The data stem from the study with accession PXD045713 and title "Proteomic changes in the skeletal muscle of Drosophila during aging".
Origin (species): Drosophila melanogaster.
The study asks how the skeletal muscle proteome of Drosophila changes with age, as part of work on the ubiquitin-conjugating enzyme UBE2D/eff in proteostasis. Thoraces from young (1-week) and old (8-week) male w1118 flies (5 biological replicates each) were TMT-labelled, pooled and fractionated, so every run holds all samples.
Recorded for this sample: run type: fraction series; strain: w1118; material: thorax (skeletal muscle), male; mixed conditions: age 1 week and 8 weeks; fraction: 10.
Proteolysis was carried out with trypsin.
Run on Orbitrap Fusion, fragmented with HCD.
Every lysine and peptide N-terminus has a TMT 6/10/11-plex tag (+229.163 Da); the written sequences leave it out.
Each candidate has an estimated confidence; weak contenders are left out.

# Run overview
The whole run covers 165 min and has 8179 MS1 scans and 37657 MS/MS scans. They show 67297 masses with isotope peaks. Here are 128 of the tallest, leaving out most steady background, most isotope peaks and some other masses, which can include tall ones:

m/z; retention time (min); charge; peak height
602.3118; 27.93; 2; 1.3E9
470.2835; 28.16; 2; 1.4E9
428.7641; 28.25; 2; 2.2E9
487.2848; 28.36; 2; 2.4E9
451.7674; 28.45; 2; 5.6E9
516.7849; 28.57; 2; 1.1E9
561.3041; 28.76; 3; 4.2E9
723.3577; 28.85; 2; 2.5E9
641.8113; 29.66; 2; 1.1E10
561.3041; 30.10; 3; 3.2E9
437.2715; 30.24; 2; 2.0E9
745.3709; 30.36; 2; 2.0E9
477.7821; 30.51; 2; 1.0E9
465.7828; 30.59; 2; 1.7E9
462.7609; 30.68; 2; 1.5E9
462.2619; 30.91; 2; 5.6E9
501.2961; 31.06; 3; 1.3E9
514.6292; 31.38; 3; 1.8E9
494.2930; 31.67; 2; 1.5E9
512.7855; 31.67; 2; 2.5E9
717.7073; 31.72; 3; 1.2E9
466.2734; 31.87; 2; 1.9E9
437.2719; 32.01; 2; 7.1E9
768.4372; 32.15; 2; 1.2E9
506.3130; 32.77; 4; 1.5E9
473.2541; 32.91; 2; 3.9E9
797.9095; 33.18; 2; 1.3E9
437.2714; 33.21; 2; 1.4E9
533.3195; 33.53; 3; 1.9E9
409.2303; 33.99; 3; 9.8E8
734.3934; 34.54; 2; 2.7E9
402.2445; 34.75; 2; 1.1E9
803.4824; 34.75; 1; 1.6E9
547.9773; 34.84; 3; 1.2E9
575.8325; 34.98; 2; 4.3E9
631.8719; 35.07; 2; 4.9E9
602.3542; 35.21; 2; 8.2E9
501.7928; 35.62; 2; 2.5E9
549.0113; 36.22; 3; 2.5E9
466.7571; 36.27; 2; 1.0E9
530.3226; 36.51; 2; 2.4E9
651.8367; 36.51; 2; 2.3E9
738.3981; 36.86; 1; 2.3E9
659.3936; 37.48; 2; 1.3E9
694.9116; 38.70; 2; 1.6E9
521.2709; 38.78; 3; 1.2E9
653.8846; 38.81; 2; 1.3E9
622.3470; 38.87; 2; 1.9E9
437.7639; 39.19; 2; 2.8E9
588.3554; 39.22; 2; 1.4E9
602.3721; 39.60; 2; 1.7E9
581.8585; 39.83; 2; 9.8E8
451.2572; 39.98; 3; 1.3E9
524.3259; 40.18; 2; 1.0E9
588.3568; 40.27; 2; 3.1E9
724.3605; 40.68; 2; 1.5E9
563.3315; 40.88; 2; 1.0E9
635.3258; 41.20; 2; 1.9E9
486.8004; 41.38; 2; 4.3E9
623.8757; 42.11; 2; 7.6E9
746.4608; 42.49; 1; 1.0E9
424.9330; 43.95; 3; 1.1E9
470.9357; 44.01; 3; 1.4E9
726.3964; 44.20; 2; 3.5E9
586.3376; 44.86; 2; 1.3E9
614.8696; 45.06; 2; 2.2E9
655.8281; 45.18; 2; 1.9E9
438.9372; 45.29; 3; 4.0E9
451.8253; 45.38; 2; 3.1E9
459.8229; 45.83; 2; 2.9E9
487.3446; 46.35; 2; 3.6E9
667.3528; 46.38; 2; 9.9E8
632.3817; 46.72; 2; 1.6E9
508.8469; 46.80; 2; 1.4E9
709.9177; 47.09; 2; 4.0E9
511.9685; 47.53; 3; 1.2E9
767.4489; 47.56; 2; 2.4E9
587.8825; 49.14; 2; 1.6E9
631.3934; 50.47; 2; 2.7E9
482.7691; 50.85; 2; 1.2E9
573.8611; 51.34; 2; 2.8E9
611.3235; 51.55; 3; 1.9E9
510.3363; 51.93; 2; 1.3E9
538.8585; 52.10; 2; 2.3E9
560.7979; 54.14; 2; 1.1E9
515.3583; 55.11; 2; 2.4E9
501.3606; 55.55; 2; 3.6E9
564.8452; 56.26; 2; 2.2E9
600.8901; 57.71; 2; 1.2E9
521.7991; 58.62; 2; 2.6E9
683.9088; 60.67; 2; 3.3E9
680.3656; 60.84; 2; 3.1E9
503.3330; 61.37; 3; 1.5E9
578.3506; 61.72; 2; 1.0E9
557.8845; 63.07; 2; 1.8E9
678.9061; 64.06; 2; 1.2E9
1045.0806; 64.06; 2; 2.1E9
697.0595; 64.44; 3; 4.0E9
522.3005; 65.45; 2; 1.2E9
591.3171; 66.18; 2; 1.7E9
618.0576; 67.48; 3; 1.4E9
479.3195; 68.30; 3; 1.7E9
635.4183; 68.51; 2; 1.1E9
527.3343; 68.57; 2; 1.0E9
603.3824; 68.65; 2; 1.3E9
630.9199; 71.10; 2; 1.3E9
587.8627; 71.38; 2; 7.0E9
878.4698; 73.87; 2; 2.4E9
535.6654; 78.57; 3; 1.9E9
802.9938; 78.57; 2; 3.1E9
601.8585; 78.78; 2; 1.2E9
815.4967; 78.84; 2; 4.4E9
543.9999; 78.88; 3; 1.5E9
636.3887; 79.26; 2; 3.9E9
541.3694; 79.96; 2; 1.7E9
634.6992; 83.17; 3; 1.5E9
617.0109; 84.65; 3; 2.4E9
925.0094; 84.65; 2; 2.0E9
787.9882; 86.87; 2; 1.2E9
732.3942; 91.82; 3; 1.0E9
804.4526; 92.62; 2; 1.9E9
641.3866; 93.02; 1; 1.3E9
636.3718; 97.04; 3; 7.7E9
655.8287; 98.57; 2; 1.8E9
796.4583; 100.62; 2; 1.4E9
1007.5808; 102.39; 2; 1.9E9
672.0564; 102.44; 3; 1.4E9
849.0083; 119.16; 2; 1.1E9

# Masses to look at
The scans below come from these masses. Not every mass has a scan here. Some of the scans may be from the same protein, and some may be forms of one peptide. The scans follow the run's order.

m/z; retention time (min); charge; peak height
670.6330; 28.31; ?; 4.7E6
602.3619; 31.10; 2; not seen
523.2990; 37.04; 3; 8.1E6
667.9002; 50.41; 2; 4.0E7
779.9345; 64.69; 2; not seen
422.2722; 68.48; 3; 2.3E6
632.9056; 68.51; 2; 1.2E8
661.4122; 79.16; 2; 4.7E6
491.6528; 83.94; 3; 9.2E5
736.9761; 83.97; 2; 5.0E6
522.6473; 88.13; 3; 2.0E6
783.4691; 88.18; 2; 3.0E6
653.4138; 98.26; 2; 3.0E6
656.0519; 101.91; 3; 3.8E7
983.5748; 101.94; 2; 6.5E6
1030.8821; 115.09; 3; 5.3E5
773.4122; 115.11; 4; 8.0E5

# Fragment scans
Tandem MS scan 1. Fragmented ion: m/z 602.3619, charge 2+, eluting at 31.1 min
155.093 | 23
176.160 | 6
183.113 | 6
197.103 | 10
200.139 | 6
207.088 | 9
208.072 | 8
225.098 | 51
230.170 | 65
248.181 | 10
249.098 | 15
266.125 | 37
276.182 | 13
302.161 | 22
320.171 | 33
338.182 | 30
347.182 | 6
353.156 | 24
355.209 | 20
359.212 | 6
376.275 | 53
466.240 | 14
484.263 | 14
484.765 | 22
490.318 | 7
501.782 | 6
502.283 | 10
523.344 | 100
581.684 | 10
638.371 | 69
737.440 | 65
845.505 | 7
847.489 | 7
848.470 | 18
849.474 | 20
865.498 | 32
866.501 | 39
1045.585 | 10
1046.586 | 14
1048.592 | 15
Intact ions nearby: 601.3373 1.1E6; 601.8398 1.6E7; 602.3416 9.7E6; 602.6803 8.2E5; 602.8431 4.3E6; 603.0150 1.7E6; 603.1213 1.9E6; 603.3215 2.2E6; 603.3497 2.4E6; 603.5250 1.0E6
Best candidate: EGANINK
Confidence in the match: 30%
Not ruled out: another sequence or form, probability 70%
Protein: Kinesin-like protein unc-104 (unc-104, A1ZAJ2), if the peptide is right
Fragment matches:
155.093 | 23 ?
176.160 | 6 ?
183.113 | 6 ?
197.103 | 10 ?
200.139 | 6 ?
207.088 | 9 ?
208.072 | 8 ?
225.098 | 51 ?
230.170 | 65 intact tag
248.181 | 10 ?
249.098 | 15 ?
266.125 | 37 ?
276.182 | 13 ?
302.161 | 22 ?
320.171 | 33 ?
338.182 | 30 ?
347.182 | 6 ?
353.156 | 24 ?
355.209 | 20 ?
359.212 | 6 b1
376.275 | 53 y1
466.240 | 14 ?
484.263 | 14 ?
484.765 | 22 ?
490.318 | 7 y2
501.782 | 6 ?
502.283 | 10 ?
523.344 | 100 ?
581.684 | 10 ?
638.371 | 69 ?
737.440 | 65 ?
845.505 | 7 y6
847.489 | 7 ?
848.470 | 18 ?
849.474 | 20 ?
865.498 | 32 ?
866.501 | 39 ?
1045.585 | 10 ?
1046.586 | 14 ?
1048.592 | 15 ?

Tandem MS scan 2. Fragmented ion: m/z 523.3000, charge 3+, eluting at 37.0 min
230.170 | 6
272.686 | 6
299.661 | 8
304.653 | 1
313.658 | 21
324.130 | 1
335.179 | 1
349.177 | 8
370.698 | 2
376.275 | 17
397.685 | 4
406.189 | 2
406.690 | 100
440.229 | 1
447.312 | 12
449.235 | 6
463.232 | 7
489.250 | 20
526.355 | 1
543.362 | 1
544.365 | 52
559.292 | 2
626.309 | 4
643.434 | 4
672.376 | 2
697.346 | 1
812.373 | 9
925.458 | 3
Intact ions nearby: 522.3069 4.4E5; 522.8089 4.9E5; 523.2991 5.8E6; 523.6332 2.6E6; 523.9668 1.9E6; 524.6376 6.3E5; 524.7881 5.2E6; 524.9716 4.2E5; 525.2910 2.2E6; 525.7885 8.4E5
Best candidate: GSDHADLVPAK
Confidence in the match: 99%
Protein: GM01918p (HP1b, Q95SE0)
Fragment matches:
230.170 | 6 intact tag
272.686 | 6 y3++
299.661 | 8 ?
304.653 | 1 b4-H2O++
313.658 | 21 b4++
324.130 | 1 internal DHA
335.179 | 1 ?
349.177 | 8 b5++
370.698 | 2 ?
376.275 | 17 y1
397.685 | 4 b6-H2O++
406.189 | 2 ?
406.690 | 100 b6++
440.229 | 1 ?
447.312 | 12 y2
449.235 | 6 ?
463.232 | 7 b7++
489.250 | 20 b3
526.355 | 1 y3-H2O
543.362 | 1 ?
544.365 | 52 y3
559.292 | 2 ?
626.309 | 4 b4
643.434 | 4 y4
672.376 | 2 ?
697.346 | 1 b5
812.373 | 9 b6
925.458 | 3 b7

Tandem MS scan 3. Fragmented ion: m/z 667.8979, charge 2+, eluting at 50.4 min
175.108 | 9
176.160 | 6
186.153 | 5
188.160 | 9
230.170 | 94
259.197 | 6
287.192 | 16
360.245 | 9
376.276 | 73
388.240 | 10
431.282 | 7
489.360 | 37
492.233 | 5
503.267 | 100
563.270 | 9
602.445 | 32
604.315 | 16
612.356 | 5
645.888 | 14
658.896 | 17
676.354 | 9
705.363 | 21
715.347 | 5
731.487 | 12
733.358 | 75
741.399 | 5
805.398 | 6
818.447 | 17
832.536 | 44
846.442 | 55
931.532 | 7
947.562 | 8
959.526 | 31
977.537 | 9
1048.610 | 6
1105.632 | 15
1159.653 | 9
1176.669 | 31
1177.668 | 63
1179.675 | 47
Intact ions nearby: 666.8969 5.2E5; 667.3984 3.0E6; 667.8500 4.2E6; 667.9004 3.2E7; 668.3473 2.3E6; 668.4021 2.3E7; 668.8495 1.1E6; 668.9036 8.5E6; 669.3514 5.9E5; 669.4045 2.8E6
Best candidate: GTDTELLK
Confidence in the match: 99%
Protein: Ubiquitin-like domain-containing CTD phosphatase 1 (Ublcp1, Q9XZ16)
Fragment matches:
175.108 | 9 ?
176.160 | 6 ?
186.153 | 5 ?
188.160 | 9 ?
230.170 | 94 intact tag
259.197 | 6 a1
287.192 | 16 b1
360.245 | 9 a2
376.276 | 73 y1
388.240 | 10 b2
431.282 | 7 ?
489.360 | 37 y2
492.233 | 5 ?
503.267 | 100 b3
563.270 | 9 ?
602.445 | 32 y3
604.315 | 16 b4
612.356 | 5 ?
645.888 | 14 ?
658.896 | 17 precursor-H2O++
676.354 | 9 ?
705.363 | 21 a5
715.347 | 5 b5-H2O
731.487 | 12 y4
733.358 | 75 b5
741.399 | 5 ?
805.398 | 6 ?
818.447 | 17 a6
832.536 | 44 y5
846.442 | 55 b6
931.532 | 7 a7
947.562 | 8 y6
959.526 | 31 b7
977.537 | 9 ?
1048.610 | 6 y7
1105.632 | 15 ?
1159.653 | 9 ?
1176.669 | 31 ?
1177.668 | 63 ?
1179.675 | 47 ?

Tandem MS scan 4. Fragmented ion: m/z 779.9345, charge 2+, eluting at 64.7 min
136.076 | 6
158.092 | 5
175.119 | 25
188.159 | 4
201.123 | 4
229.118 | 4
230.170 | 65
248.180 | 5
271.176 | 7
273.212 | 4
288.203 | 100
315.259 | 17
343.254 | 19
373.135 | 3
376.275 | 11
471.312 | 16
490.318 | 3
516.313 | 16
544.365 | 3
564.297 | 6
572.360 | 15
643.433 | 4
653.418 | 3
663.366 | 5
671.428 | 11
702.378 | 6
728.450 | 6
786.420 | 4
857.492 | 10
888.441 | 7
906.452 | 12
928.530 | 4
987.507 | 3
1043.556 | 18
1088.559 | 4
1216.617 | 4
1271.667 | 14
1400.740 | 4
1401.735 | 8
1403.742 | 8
Best candidate: IQTVGEADIDLR
Confidence in the match: 99%
Protein: Wiskott-Aldrich syndrome protein family member (SCAR, F2FB81)
Fragment matches:
136.076 | 6 ?
158.092 | 5 y1-NH3
175.119 | 25 y1
188.159 | 4 ?
201.123 | 4 internal TV
229.118 | 4 internal DI
230.170 | 65 intact tag
248.180 | 5 ?
271.176 | 7 y2-NH3
273.212 | 4 ?
288.203 | 100 y2
315.259 | 17 a1
343.254 | 19 b1
373.135 | 3 internal GEAD
376.275 | 11 ?
471.312 | 16 b2
490.318 | 3 ?
516.313 | 16 y4
544.365 | 3 a3
564.297 | 6 ?
572.360 | 15 b3
643.433 | 4 a4
653.418 | 3 b4-H2O
663.366 | 5 ?
671.428 | 11 b4
702.378 | 6 y6
728.450 | 6 b5
786.420 | 4 ?
857.492 | 10 b6
888.441 | 7 y8
906.452 | 12 ?
928.530 | 4 b7
987.507 | 3 y9
1043.556 | 18 b8
1088.559 | 4 y10
1216.617 | 4 y11
1271.667 | 14 b10
1400.740 | 4 ?
1401.735 | 8 ?
1403.742 | 8 ?

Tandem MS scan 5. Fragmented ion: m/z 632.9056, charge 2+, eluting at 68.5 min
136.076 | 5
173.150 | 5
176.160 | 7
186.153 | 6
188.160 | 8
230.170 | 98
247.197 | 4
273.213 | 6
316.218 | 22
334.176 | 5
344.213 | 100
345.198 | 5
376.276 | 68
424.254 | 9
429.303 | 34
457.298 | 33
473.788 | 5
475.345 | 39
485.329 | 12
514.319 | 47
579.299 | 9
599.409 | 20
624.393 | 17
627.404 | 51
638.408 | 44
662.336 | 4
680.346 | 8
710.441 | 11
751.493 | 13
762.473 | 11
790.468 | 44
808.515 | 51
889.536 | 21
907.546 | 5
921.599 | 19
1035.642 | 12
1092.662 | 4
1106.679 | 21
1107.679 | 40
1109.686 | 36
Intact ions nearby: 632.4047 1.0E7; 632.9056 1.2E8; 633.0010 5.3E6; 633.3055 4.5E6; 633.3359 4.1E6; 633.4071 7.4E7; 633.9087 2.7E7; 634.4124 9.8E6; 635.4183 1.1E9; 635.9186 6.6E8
Best candidate: NIGLYVK
Confidence in the match: 99%
Protein: RH63159p (CG2082-RB, F2FBA4)
Fragment matches:
136.076 | 5 immonium Y
173.150 | 5 ?
176.160 | 7 ?
186.153 | 6 ?
188.160 | 8 ?
230.170 | 98 intact tag
247.197 | 4 ?
273.213 | 6 ?
316.218 | 22 a1
334.176 | 5 internal GLY
344.213 | 100 b1
345.198 | 5 ?
376.276 | 68 y1
424.254 | 9 ?
429.303 | 34 a2
457.298 | 33 b2
473.788 | 5 ?
475.345 | 39 y2
485.329 | 12 ?
514.319 | 47 b3
579.299 | 9 ?
599.409 | 20 a4
624.393 | 17 precursor-NH3++
627.404 | 51 b4
638.408 | 44 y3
662.336 | 4 ?
680.346 | 8 ?
710.441 | 11 ?
751.493 | 13 y4
762.473 | 11 a5
790.468 | 44 b5
808.515 | 51 y5
889.536 | 21 b6
907.546 | 5 ?
921.599 | 19 y6
1035.642 | 12 ?
1092.662 | 4 ?
1106.679 | 21 ?
1107.679 | 40 ?
1109.686 | 36 ?

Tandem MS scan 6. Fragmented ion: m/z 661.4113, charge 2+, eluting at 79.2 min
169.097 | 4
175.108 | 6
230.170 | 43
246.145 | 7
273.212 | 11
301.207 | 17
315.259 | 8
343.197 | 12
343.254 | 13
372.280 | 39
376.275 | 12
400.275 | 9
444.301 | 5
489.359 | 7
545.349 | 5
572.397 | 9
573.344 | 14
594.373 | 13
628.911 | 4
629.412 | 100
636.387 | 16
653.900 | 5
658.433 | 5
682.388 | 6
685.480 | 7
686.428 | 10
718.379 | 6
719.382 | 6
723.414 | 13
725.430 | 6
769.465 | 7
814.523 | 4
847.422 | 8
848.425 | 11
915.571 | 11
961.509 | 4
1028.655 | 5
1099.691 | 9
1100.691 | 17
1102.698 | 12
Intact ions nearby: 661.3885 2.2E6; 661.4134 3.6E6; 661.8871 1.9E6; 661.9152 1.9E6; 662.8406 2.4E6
Best candidate: LTELM[Oxidation]LK
Confidence in the match: 99%
Protein: NADPH:adrenodoxin oxidoreductase, mitochondrial (dare, Q9V3T9)
Fragment matches:
169.097 | 4 ?
175.108 | 6 ?
230.170 | 43 intact tag
246.145 | 7 ?
273.212 | 11 ?
301.207 | 17 ?
315.259 | 8 a1
343.197 | 12 ?
343.254 | 13 b1
372.280 | 39 ?
376.275 | 12 y1
400.275 | 9 ?
444.301 | 5 b2
489.359 | 7 y2
545.349 | 5 a3
572.397 | 9 y3-CH4SO
573.344 | 14 b3
594.373 | 13 ?
628.911 | 4 ?
629.412 | 100 precursor-CH4SO++
636.387 | 16 ?
653.900 | 5 ?
658.433 | 5 a4
682.388 | 6 ?
685.480 | 7 y4-CH4SO
686.428 | 10 b4
718.379 | 6 ?
719.382 | 6 ?
723.414 | 13 ?
725.430 | 6 ?
769.465 | 7 b5-CH4SO
814.523 | 4 y5-CH4SO
847.422 | 8 ?
848.425 | 11 ?
915.571 | 11 y6-CH4SO
961.509 | 4 ?
1028.655 | 5 ?
1099.691 | 9 ?
1100.691 | 17 ?
1102.698 | 12 ?

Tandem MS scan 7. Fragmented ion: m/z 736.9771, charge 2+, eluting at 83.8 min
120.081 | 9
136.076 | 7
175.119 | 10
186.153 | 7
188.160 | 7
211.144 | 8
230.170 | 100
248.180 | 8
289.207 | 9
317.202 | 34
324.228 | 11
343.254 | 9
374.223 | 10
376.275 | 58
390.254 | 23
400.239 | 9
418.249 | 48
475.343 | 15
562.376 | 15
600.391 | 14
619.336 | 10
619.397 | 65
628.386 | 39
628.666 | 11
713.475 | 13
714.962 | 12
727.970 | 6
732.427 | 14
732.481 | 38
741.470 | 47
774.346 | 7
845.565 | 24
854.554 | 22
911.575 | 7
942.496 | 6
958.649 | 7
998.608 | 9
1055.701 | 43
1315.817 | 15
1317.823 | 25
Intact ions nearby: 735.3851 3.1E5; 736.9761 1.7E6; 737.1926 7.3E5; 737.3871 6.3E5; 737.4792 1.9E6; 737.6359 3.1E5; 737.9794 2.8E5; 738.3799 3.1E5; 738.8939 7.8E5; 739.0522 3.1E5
Best candidate: STPLLIGSVK
Confidence in the match: 99%
Protein: Fatty acid synthase (FASN2, M9PB21)
Fragment matches:
120.081 | 9 ?
136.076 | 7 ?
175.119 | 10 ?
186.153 | 7 ?
188.160 | 7 ?
211.144 | 8 internal PL
230.170 | 100 intact tag
248.180 | 8 ?
289.207 | 9 a1
317.202 | 34 b1
324.228 | 11 internal PLL
343.254 | 9 ?
374.223 | 10 ?
376.275 | 58 y1
390.254 | 23 a2
400.239 | 9 b2-H2O
418.249 | 48 b2
475.343 | 15 y2
562.376 | 15 y3
600.391 | 14 a4
619.336 | 10 ?
619.397 | 65 y4
628.386 | 39 b4
628.666 | 11 ?
713.475 | 13 a5
714.962 | 12 ?
727.970 | 6 precursor-H2O++
732.427 | 14 ?
732.481 | 38 y5
741.470 | 47 b5
774.346 | 7 ?
845.565 | 24 y6
854.554 | 22 b6
911.575 | 7 b7
942.496 | 6 ?
958.649 | 7 y7
998.608 | 9 b8
1055.701 | 43 y8
1315.817 | 15 ?
1317.823 | 25 ?

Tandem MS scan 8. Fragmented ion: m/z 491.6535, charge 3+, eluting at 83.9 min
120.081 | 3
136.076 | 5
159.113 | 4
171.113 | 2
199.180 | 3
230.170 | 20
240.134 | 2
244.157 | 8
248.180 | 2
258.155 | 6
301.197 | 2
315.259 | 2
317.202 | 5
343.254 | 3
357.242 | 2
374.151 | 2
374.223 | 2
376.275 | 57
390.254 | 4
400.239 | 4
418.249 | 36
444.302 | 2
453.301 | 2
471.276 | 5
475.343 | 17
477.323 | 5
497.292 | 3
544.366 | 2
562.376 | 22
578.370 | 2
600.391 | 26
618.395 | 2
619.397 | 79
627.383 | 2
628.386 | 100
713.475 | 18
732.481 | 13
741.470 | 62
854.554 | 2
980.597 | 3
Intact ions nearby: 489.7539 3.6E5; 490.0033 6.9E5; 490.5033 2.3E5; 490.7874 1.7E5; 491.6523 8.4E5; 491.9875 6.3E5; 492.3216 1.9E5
The same neutral mass as scan 7, in a different charge state and at about the same time. Shared peaks include scan 7's b4, b5, b6, y1, y2, y3, y4 and y5.
Best candidate: STPLLIGSVK
Confidence in the match: 99%
Protein: Fatty acid synthase (FASN2, M9PB21)
Fragment matches:
120.081 | 3 ?
136.076 | 5 ?
159.113 | 4 ?
171.113 | 2 internal IG
199.180 | 3 ?
230.170 | 20 intact tag
240.134 | 2 ?
244.157 | 8 ?
248.180 | 2 ?
258.155 | 6 ?
301.197 | 2 y4-H2O++
315.259 | 2 ?
317.202 | 5 b1
343.254 | 3 ?
357.242 | 2 ?
374.151 | 2 ?
374.223 | 2 ?
376.275 | 57 y1
390.254 | 4 a2
400.239 | 4 b2-H2O
418.249 | 36 b2
444.302 | 2 ?
453.301 | 2 ?
471.276 | 5 ?
475.343 | 17 y2
477.323 | 5 ?
497.292 | 3 b3-H2O
544.366 | 2 y3-H2O
562.376 | 22 y3
578.370 | 2 ?
600.391 | 26 a4
618.395 | 2 ?
619.397 | 79 y4
627.383 | 2 ?
628.386 | 100 b4
713.475 | 18 a5
732.481 | 13 y5
741.470 | 62 b5
854.554 | 2 b6
980.597 | 3 b8-H2O

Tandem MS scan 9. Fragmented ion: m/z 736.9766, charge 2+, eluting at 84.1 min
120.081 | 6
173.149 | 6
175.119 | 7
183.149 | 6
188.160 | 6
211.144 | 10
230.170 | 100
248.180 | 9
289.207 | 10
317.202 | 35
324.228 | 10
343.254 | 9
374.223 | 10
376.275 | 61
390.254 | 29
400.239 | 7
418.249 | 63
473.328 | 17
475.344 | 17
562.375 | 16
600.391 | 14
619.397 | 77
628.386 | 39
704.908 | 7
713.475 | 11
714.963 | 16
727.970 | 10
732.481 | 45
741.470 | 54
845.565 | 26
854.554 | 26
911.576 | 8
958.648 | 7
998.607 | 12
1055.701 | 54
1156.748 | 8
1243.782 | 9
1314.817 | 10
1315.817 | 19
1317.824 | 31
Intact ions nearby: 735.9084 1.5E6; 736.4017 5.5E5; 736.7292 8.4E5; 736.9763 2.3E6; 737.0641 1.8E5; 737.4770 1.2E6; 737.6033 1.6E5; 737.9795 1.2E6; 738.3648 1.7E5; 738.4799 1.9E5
Same neutral mass as scan 8, at another charge and at about the same time. Shared peaks include that scan's b4, b5, b6, y1, y2, y3, y4 and y5.
Best candidate: STPLLIGSVK
Confidence in the match: 99%
Protein: Fatty acid synthase (FASN2, M9PB21)
Fragment matches:
120.081 | 6 ?
173.149 | 6 ?
175.119 | 7 ?
183.149 | 6 internal PL-CO
188.160 | 6 ?
211.144 | 10 internal PL
230.170 | 100 intact tag
248.180 | 9 ?
289.207 | 10 a1
317.202 | 35 b1
324.228 | 10 internal PLL
343.254 | 9 ?
374.223 | 10 ?
376.275 | 61 y1
390.254 | 29 a2
400.239 | 7 b2-H2O
418.249 | 63 b2
473.328 | 17 ?
475.344 | 17 y2
562.375 | 16 y3
600.391 | 14 a4
619.397 | 77 y4
628.386 | 39 b4
704.908 | 7 ?
713.475 | 11 a5
714.963 | 16 ?
727.970 | 10 precursor-H2O++
732.481 | 45 y5
741.470 | 54 b5
845.565 | 26 y6
854.554 | 26 b6
911.576 | 8 b7
958.648 | 7 y7
998.607 | 12 b8
1055.701 | 54 y8
1156.748 | 8 y9
1243.782 | 9 ?
1314.817 | 10 ?
1315.817 | 19 ?
1317.824 | 31 ?

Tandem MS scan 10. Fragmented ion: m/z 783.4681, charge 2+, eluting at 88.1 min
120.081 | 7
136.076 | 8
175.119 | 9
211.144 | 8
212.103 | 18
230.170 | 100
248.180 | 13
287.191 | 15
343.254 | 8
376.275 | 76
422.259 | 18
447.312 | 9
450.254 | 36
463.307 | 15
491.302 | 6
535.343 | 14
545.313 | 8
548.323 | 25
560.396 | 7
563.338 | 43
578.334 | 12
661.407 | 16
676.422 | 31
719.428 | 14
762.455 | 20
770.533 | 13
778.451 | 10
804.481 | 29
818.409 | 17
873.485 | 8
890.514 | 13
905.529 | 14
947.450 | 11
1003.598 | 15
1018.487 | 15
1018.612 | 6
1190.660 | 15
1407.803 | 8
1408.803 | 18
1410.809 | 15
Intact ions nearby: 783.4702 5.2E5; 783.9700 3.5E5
Best candidate: GYLLQTLGDK
Confidence in the match: 99%
Protein: Kinesin-like protein unc-104 (unc-104, A1ZAJ2)
Fragment matches:
120.081 | 7 ?
136.076 | 8 immonium Y
175.119 | 9 ?
211.144 | 8 ?
212.103 | 18 ?
230.170 | 100 intact tag
248.180 | 13 ?
287.191 | 15 b1
343.254 | 8 ?
376.275 | 76 y1
422.259 | 18 a2
447.312 | 9 ?
450.254 | 36 b2
463.307 | 15 ?
491.302 | 6 y2
535.343 | 14 a3
545.313 | 8 ?
548.323 | 25 y3
560.396 | 7 ?
563.338 | 43 b3
578.334 | 12 ?
661.407 | 16 y4
676.422 | 31 b4
719.428 | 14 ?
762.455 | 20 y5
770.533 | 13 ?
778.451 | 10 ?
804.481 | 29 b5
818.409 | 17 ?
873.485 | 8 y6-NH3
890.514 | 13 y6
905.529 | 14 b6
947.450 | 11 ?
1003.598 | 15 y7
1018.487 | 15 ?
1018.612 | 6 b7
1190.660 | 15 b9
1407.803 | 8 ?
1408.803 | 18 ?
1410.809 | 15 ?

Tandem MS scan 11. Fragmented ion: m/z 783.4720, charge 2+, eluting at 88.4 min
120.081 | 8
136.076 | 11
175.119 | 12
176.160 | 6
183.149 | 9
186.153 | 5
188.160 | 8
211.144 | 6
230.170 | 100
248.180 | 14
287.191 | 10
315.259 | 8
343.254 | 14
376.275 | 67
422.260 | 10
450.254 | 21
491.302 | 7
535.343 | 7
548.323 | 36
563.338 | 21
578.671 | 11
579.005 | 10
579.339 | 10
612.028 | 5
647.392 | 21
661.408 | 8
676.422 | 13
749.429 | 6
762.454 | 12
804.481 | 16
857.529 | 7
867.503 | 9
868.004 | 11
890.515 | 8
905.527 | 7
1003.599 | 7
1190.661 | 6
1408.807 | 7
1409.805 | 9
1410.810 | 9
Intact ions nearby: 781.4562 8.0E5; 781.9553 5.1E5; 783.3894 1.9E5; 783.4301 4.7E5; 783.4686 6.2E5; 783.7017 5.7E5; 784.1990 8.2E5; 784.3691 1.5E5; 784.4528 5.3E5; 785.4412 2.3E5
The same precursor as scan 10 and at about the same time. The peaks in common include that scan's b9, y1, y2, y3, y4, y5, y6 and y7.
Best candidate: GYLLQTLGDK
Confidence in the match: 99%
Protein: Kinesin-like protein unc-104 (unc-104, A1ZAJ2)
Fragment matches:
120.081 | 8 ?
136.076 | 11 immonium Y
175.119 | 12 ?
176.160 | 6 ?
183.149 | 9 ?
186.153 | 5 ?
188.160 | 8 ?
211.144 | 6 ?
230.170 | 100 intact tag
248.180 | 14 ?
287.191 | 10 b1
315.259 | 8 ?
343.254 | 14 ?
376.275 | 67 y1
422.260 | 10 a2
450.254 | 21 b2
491.302 | 7 y2
535.343 | 7 a3
548.323 | 36 y3
563.338 | 21 b3
578.671 | 11 ?
579.005 | 10 ?
579.339 | 10 ?
612.028 | 5 ?
647.392 | 21 ?
661.408 | 8 y4
676.422 | 13 b4
749.429 | 6 ?
762.454 | 12 y5
804.481 | 16 b5
857.529 | 7 ?
867.503 | 9 ?
868.004 | 11 ?
890.515 | 8 y6
905.527 | 7 b6
1003.599 | 7 y7
1190.661 | 6 b9
1408.807 | 7 ?
1409.805 | 9 ?
1410.810 | 9 ?

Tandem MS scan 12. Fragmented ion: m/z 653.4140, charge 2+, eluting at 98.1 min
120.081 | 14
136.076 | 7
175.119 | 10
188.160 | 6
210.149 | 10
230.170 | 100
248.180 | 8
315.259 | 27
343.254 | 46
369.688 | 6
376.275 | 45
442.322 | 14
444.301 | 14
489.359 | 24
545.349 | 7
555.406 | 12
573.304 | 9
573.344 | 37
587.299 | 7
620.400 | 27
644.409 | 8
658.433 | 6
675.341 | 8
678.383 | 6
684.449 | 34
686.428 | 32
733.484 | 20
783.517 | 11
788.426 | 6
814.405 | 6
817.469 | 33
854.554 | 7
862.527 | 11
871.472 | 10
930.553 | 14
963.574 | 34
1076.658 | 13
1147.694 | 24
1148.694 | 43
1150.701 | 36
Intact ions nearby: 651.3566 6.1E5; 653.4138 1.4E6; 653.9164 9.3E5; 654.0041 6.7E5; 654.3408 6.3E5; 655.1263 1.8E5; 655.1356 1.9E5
Compared with scan 6, the neutral mass is about 15.99 Da lighter. Recurring here: scan 6's b1, b2, b3, b4, y1 and y2.
Best candidate: LTELMLK
Confidence in the match: 99%
Protein: NADPH:adrenodoxin oxidoreductase, mitochondrial (dare, Q9V3T9)
Fragment matches:
120.081 | 14 ?
136.076 | 7 ?
175.119 | 10 ?
188.160 | 6 ?
210.149 | 10 ?
230.170 | 100 intact tag
248.180 | 8 ?
315.259 | 27 a1
343.254 | 46 b1
369.688 | 6 ?
376.275 | 45 y1
442.322 | 14 ?
444.301 | 14 b2
489.359 | 24 y2
545.349 | 7 a3
555.406 | 12 ?
573.304 | 9 ?
573.344 | 37 b3
587.299 | 7 ?
620.400 | 27 y3
644.409 | 8 precursor-H2O++
658.433 | 6 a4
675.341 | 8 ?
678.383 | 6 ?
684.449 | 34 ?
686.428 | 32 b4
733.484 | 20 y4
783.517 | 11 ?
788.426 | 6 ?
814.405 | 6 ?
817.469 | 33 b5
854.554 | 7 ?
862.527 | 11 y5
871.472 | 10 ?
930.553 | 14 b6
963.574 | 34 y6
1076.658 | 13 ?
1147.694 | 24 ?
1148.694 | 43 ?
1150.701 | 36 ?

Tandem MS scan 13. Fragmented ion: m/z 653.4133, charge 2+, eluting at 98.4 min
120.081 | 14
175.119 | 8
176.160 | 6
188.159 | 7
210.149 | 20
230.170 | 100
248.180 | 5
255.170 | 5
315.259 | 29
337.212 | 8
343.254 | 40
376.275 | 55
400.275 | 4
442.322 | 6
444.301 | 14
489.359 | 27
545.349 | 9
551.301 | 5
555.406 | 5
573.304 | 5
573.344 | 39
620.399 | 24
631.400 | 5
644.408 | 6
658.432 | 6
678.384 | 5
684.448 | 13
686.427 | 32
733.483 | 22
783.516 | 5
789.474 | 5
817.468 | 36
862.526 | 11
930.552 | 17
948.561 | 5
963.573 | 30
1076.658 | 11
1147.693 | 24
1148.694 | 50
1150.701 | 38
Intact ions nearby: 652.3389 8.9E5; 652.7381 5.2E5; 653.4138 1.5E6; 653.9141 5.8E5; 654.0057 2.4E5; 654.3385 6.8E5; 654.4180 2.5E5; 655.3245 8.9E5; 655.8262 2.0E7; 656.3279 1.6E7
Same precursor as scan 12 and at about the same time. Recurring here: scan 12's b5, b6, y1, y2, y3, y4, y5 and y6.
Best candidate: LTELMLK
Confidence in the match: 99%
Protein: NADPH:adrenodoxin oxidoreductase, mitochondrial (dare, Q9V3T9)
Fragment matches:
120.081 | 14 ?
175.119 | 8 ?
176.160 | 6 ?
188.159 | 7 ?
210.149 | 20 ?
230.170 | 100 intact tag
248.180 | 5 ?
255.170 | 5 ?
315.259 | 29 a1
337.212 | 8 ?
343.254 | 40 b1
376.275 | 55 y1
400.275 | 4 ?
442.322 | 6 ?
444.301 | 14 b2
489.359 | 27 y2
545.349 | 9 a3
551.301 | 5 ?
555.406 | 5 ?
573.304 | 5 ?
573.344 | 39 b3
620.399 | 24 y3
631.400 | 5 ?
644.408 | 6 precursor-H2O++
658.432 | 6 a4
678.384 | 5 ?
684.448 | 13 ?
686.427 | 32 b4
733.483 | 22 y4
783.516 | 5 ?
789.474 | 5 a5
817.468 | 36 b5
862.526 | 11 y5
930.552 | 17 b6
948.561 | 5 ?
963.573 | 30 y6
1076.658 | 11 ?
1147.693 | 24 ?
1148.694 | 50 ?
1150.701 | 38 ?

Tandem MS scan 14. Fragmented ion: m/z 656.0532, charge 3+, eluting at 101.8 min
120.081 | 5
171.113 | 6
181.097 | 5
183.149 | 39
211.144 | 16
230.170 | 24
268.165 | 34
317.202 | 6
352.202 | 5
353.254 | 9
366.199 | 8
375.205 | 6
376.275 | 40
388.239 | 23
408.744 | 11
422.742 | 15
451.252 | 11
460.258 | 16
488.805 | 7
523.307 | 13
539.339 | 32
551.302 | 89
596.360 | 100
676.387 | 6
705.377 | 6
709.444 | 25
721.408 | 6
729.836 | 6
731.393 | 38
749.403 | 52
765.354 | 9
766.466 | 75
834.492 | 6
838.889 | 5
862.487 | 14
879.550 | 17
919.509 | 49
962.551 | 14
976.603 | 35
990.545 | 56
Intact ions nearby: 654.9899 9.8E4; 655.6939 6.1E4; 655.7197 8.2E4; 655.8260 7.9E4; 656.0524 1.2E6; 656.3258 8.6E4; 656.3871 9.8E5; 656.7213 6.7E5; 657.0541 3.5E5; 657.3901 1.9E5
Best candidate: SAYPTLGAPLGLGYK
Confidence in the match: 99%
Protein: GEO08383p1 (Dmel\CG13065, Q9VV13)
Fragment matches:
120.081 | 5 ?
171.113 | 6 internal LG
181.097 | 5 ?
183.149 | 39 internal PL-CO
211.144 | 16 internal PL
230.170 | 24 intact tag
268.165 | 34 internal PLG
317.202 | 6 b1
352.202 | 5 ?
353.254 | 9 ?
366.199 | 8 ?
375.205 | 6 ?
376.275 | 40 y1
388.239 | 23 b2
408.744 | 11 ?
422.742 | 15 ?
451.252 | 11 ?
460.258 | 16 ?
488.805 | 7 y7++
523.307 | 13 a3
539.339 | 32 y2
551.302 | 89 b3
596.360 | 100 y3
676.387 | 6 ?
705.377 | 6 ?
709.444 | 25 y4
721.408 | 6 a5
729.836 | 6 ?
731.393 | 38 b5-H2O
749.403 | 52 b5
765.354 | 9 ?
766.466 | 75 y5
834.492 | 6 a6
838.889 | 5 ?
862.487 | 14 b6
879.550 | 17 y6
919.509 | 49 b7
962.551 | 14 a8
976.603 | 35 y7
990.545 | 56 b8

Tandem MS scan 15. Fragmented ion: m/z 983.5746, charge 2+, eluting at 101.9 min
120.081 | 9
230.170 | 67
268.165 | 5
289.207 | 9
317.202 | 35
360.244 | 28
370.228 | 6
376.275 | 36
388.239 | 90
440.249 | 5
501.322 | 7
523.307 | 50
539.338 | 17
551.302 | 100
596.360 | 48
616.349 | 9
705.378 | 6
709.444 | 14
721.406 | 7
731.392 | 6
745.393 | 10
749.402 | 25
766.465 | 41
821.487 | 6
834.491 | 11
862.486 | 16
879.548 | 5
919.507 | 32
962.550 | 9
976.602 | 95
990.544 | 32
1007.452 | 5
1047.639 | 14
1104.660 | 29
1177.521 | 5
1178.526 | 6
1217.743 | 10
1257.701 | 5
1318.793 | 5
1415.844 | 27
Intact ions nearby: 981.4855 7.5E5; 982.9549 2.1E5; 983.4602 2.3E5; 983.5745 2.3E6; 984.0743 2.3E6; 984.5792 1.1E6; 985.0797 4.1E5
Same neutral mass as scan 14, in a different charge state and at about the same time. Recurring here: that scan's b8, y1, y2, y3, y4, y5, y6 and y7.
Best candidate: SAYPTLGAPLGLGYK
Confidence in the match: 99%
Protein: GEO08383p1 (Dmel\CG13065, Q9VV13)
Fragment matches:
120.081 | 9 ?
230.170 | 67 intact tag
268.165 | 5 internal PLG
289.207 | 9 a1
317.202 | 35 b1
360.244 | 28 a2
370.228 | 6 b2-H2O
376.275 | 36 y1
388.239 | 90 b2
440.249 | 5 internal PTLGA
501.322 | 7 ?
523.307 | 50 a3
539.338 | 17 y2
551.302 | 100 b3
596.360 | 48 y3
616.349 | 9 ?
705.378 | 6 ?
709.444 | 14 y4
721.406 | 7 a5
731.392 | 6 b5-H2O
745.393 | 10 ?
749.402 | 25 b5
766.465 | 41 y5
821.487 | 6 ?
834.491 | 11 a6
862.486 | 16 b6
879.548 | 5 y6
919.507 | 32 b7
962.550 | 9 a8
976.602 | 95 y7
990.544 | 32 b8
1007.452 | 5 ?
1047.639 | 14 y8
1104.660 | 29 y9
1177.521 | 5 ?
1178.526 | 6 ?
1217.743 | 10 y10
1257.701 | 5 b11
1318.793 | 5 y11
1415.844 | 27 y12
Probable co-eluting peptide: SLADEM[Oxidation]DSTFAELAGY (2+), giving b3 at 501.322, b4 at 616.349, b5 at 745.393, b7 at 1007.452

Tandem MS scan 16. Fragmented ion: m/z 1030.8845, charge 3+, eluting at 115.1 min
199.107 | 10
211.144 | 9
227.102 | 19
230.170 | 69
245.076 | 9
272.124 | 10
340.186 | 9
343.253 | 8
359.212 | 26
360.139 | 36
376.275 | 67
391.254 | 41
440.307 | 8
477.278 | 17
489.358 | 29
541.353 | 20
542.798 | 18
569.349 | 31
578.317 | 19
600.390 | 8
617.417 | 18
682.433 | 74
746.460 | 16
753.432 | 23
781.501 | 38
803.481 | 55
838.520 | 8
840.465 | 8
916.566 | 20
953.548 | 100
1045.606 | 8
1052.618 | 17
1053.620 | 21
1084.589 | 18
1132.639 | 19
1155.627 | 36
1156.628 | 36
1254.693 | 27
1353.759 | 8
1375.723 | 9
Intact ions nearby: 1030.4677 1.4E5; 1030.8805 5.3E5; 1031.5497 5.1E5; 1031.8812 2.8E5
Best candidate: EPILVGDMAVVTSSSNESELGEQLK
Confidence in the match: 99%
Protein: Fatty acid synthase (FASN2, M9PB21)
Fragment matches:
199.107 | 10 ?
211.144 | 9 internal PI
227.102 | 19 ?
230.170 | 69 intact tag
245.076 | 9 ?
272.124 | 10 internal VGD
340.186 | 9 ?
343.253 | 8 ?
359.212 | 26 b1
360.139 | 36 ?
376.275 | 67 y1
391.254 | 41 ?
440.307 | 8 ?
477.278 | 17 ?
489.358 | 29 y2
541.353 | 20 a3
542.798 | 18 ?
569.349 | 31 b3
578.317 | 19 ?
600.390 | 8 y3-NH3
617.417 | 18 y3
682.433 | 74 b4
746.460 | 16 y4
753.432 | 23 ?
781.501 | 38 b5
803.481 | 55 y5
838.520 | 8 b6
840.465 | 8 ?
916.566 | 20 y6
953.548 | 100 b7
1045.606 | 8 y7
1052.618 | 17 ?
1053.620 | 21 ?
1084.589 | 18 b8
1132.639 | 19 y8
1155.627 | 36 b9
1156.628 | 36 b9 M+1
1254.693 | 27 b10
1353.759 | 8 b11
1375.723 | 9 y10

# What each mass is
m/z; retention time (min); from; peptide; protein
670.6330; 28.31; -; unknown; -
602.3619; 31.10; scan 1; EGANINK (only a guess); unc-104, if the peptide is right
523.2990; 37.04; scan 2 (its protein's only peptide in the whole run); GSDHADLVPAK; HP1b (rests on one peptide)
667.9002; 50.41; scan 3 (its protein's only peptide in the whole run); GTDTELLK; Ublcp1 (rests on one peptide)
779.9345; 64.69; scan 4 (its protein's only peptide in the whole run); IQTVGEADIDLR; SCAR (rests on one peptide)
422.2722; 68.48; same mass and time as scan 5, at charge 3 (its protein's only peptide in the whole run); NIGLYVK; RH63159p (F2FBA4) (rests on one peptide)
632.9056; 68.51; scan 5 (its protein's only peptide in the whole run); NIGLYVK; RH63159p (F2FBA4) (rests on one peptide)
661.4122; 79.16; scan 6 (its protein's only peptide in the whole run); LTELM[Oxidation]LK; dare (rests on one peptide)
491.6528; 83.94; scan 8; STPLLIGSVK; FASN2
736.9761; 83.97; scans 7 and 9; STPLLIGSVK; FASN2
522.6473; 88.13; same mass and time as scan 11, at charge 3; GYLLQTLGDK; unc-104
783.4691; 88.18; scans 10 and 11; GYLLQTLGDK; unc-104
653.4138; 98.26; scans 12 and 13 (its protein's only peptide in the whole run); LTELMLK; dare (rests on one peptide)
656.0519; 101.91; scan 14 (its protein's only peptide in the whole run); SAYPTLGAPLGLGYK; GEO08383p1 (Q9VV13) (rests on one peptide)
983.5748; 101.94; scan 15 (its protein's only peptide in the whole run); SAYPTLGAPLGLGYK; GEO08383p1 (Q9VV13) (rests on one peptide)
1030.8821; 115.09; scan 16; EPILVGDMAVVTSSSNESELGEQLK; FASN2
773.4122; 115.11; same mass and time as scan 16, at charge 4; EPILVGDMAVVTSSSNESELGEQLK; FASN2

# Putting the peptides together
- Scans 7, 8, 9 and 16: 2 peptides of Fatty acid synthase (FASN2, M9PB21). These scans cover residues 336-345 and 1199-1223 of its 2410 residues.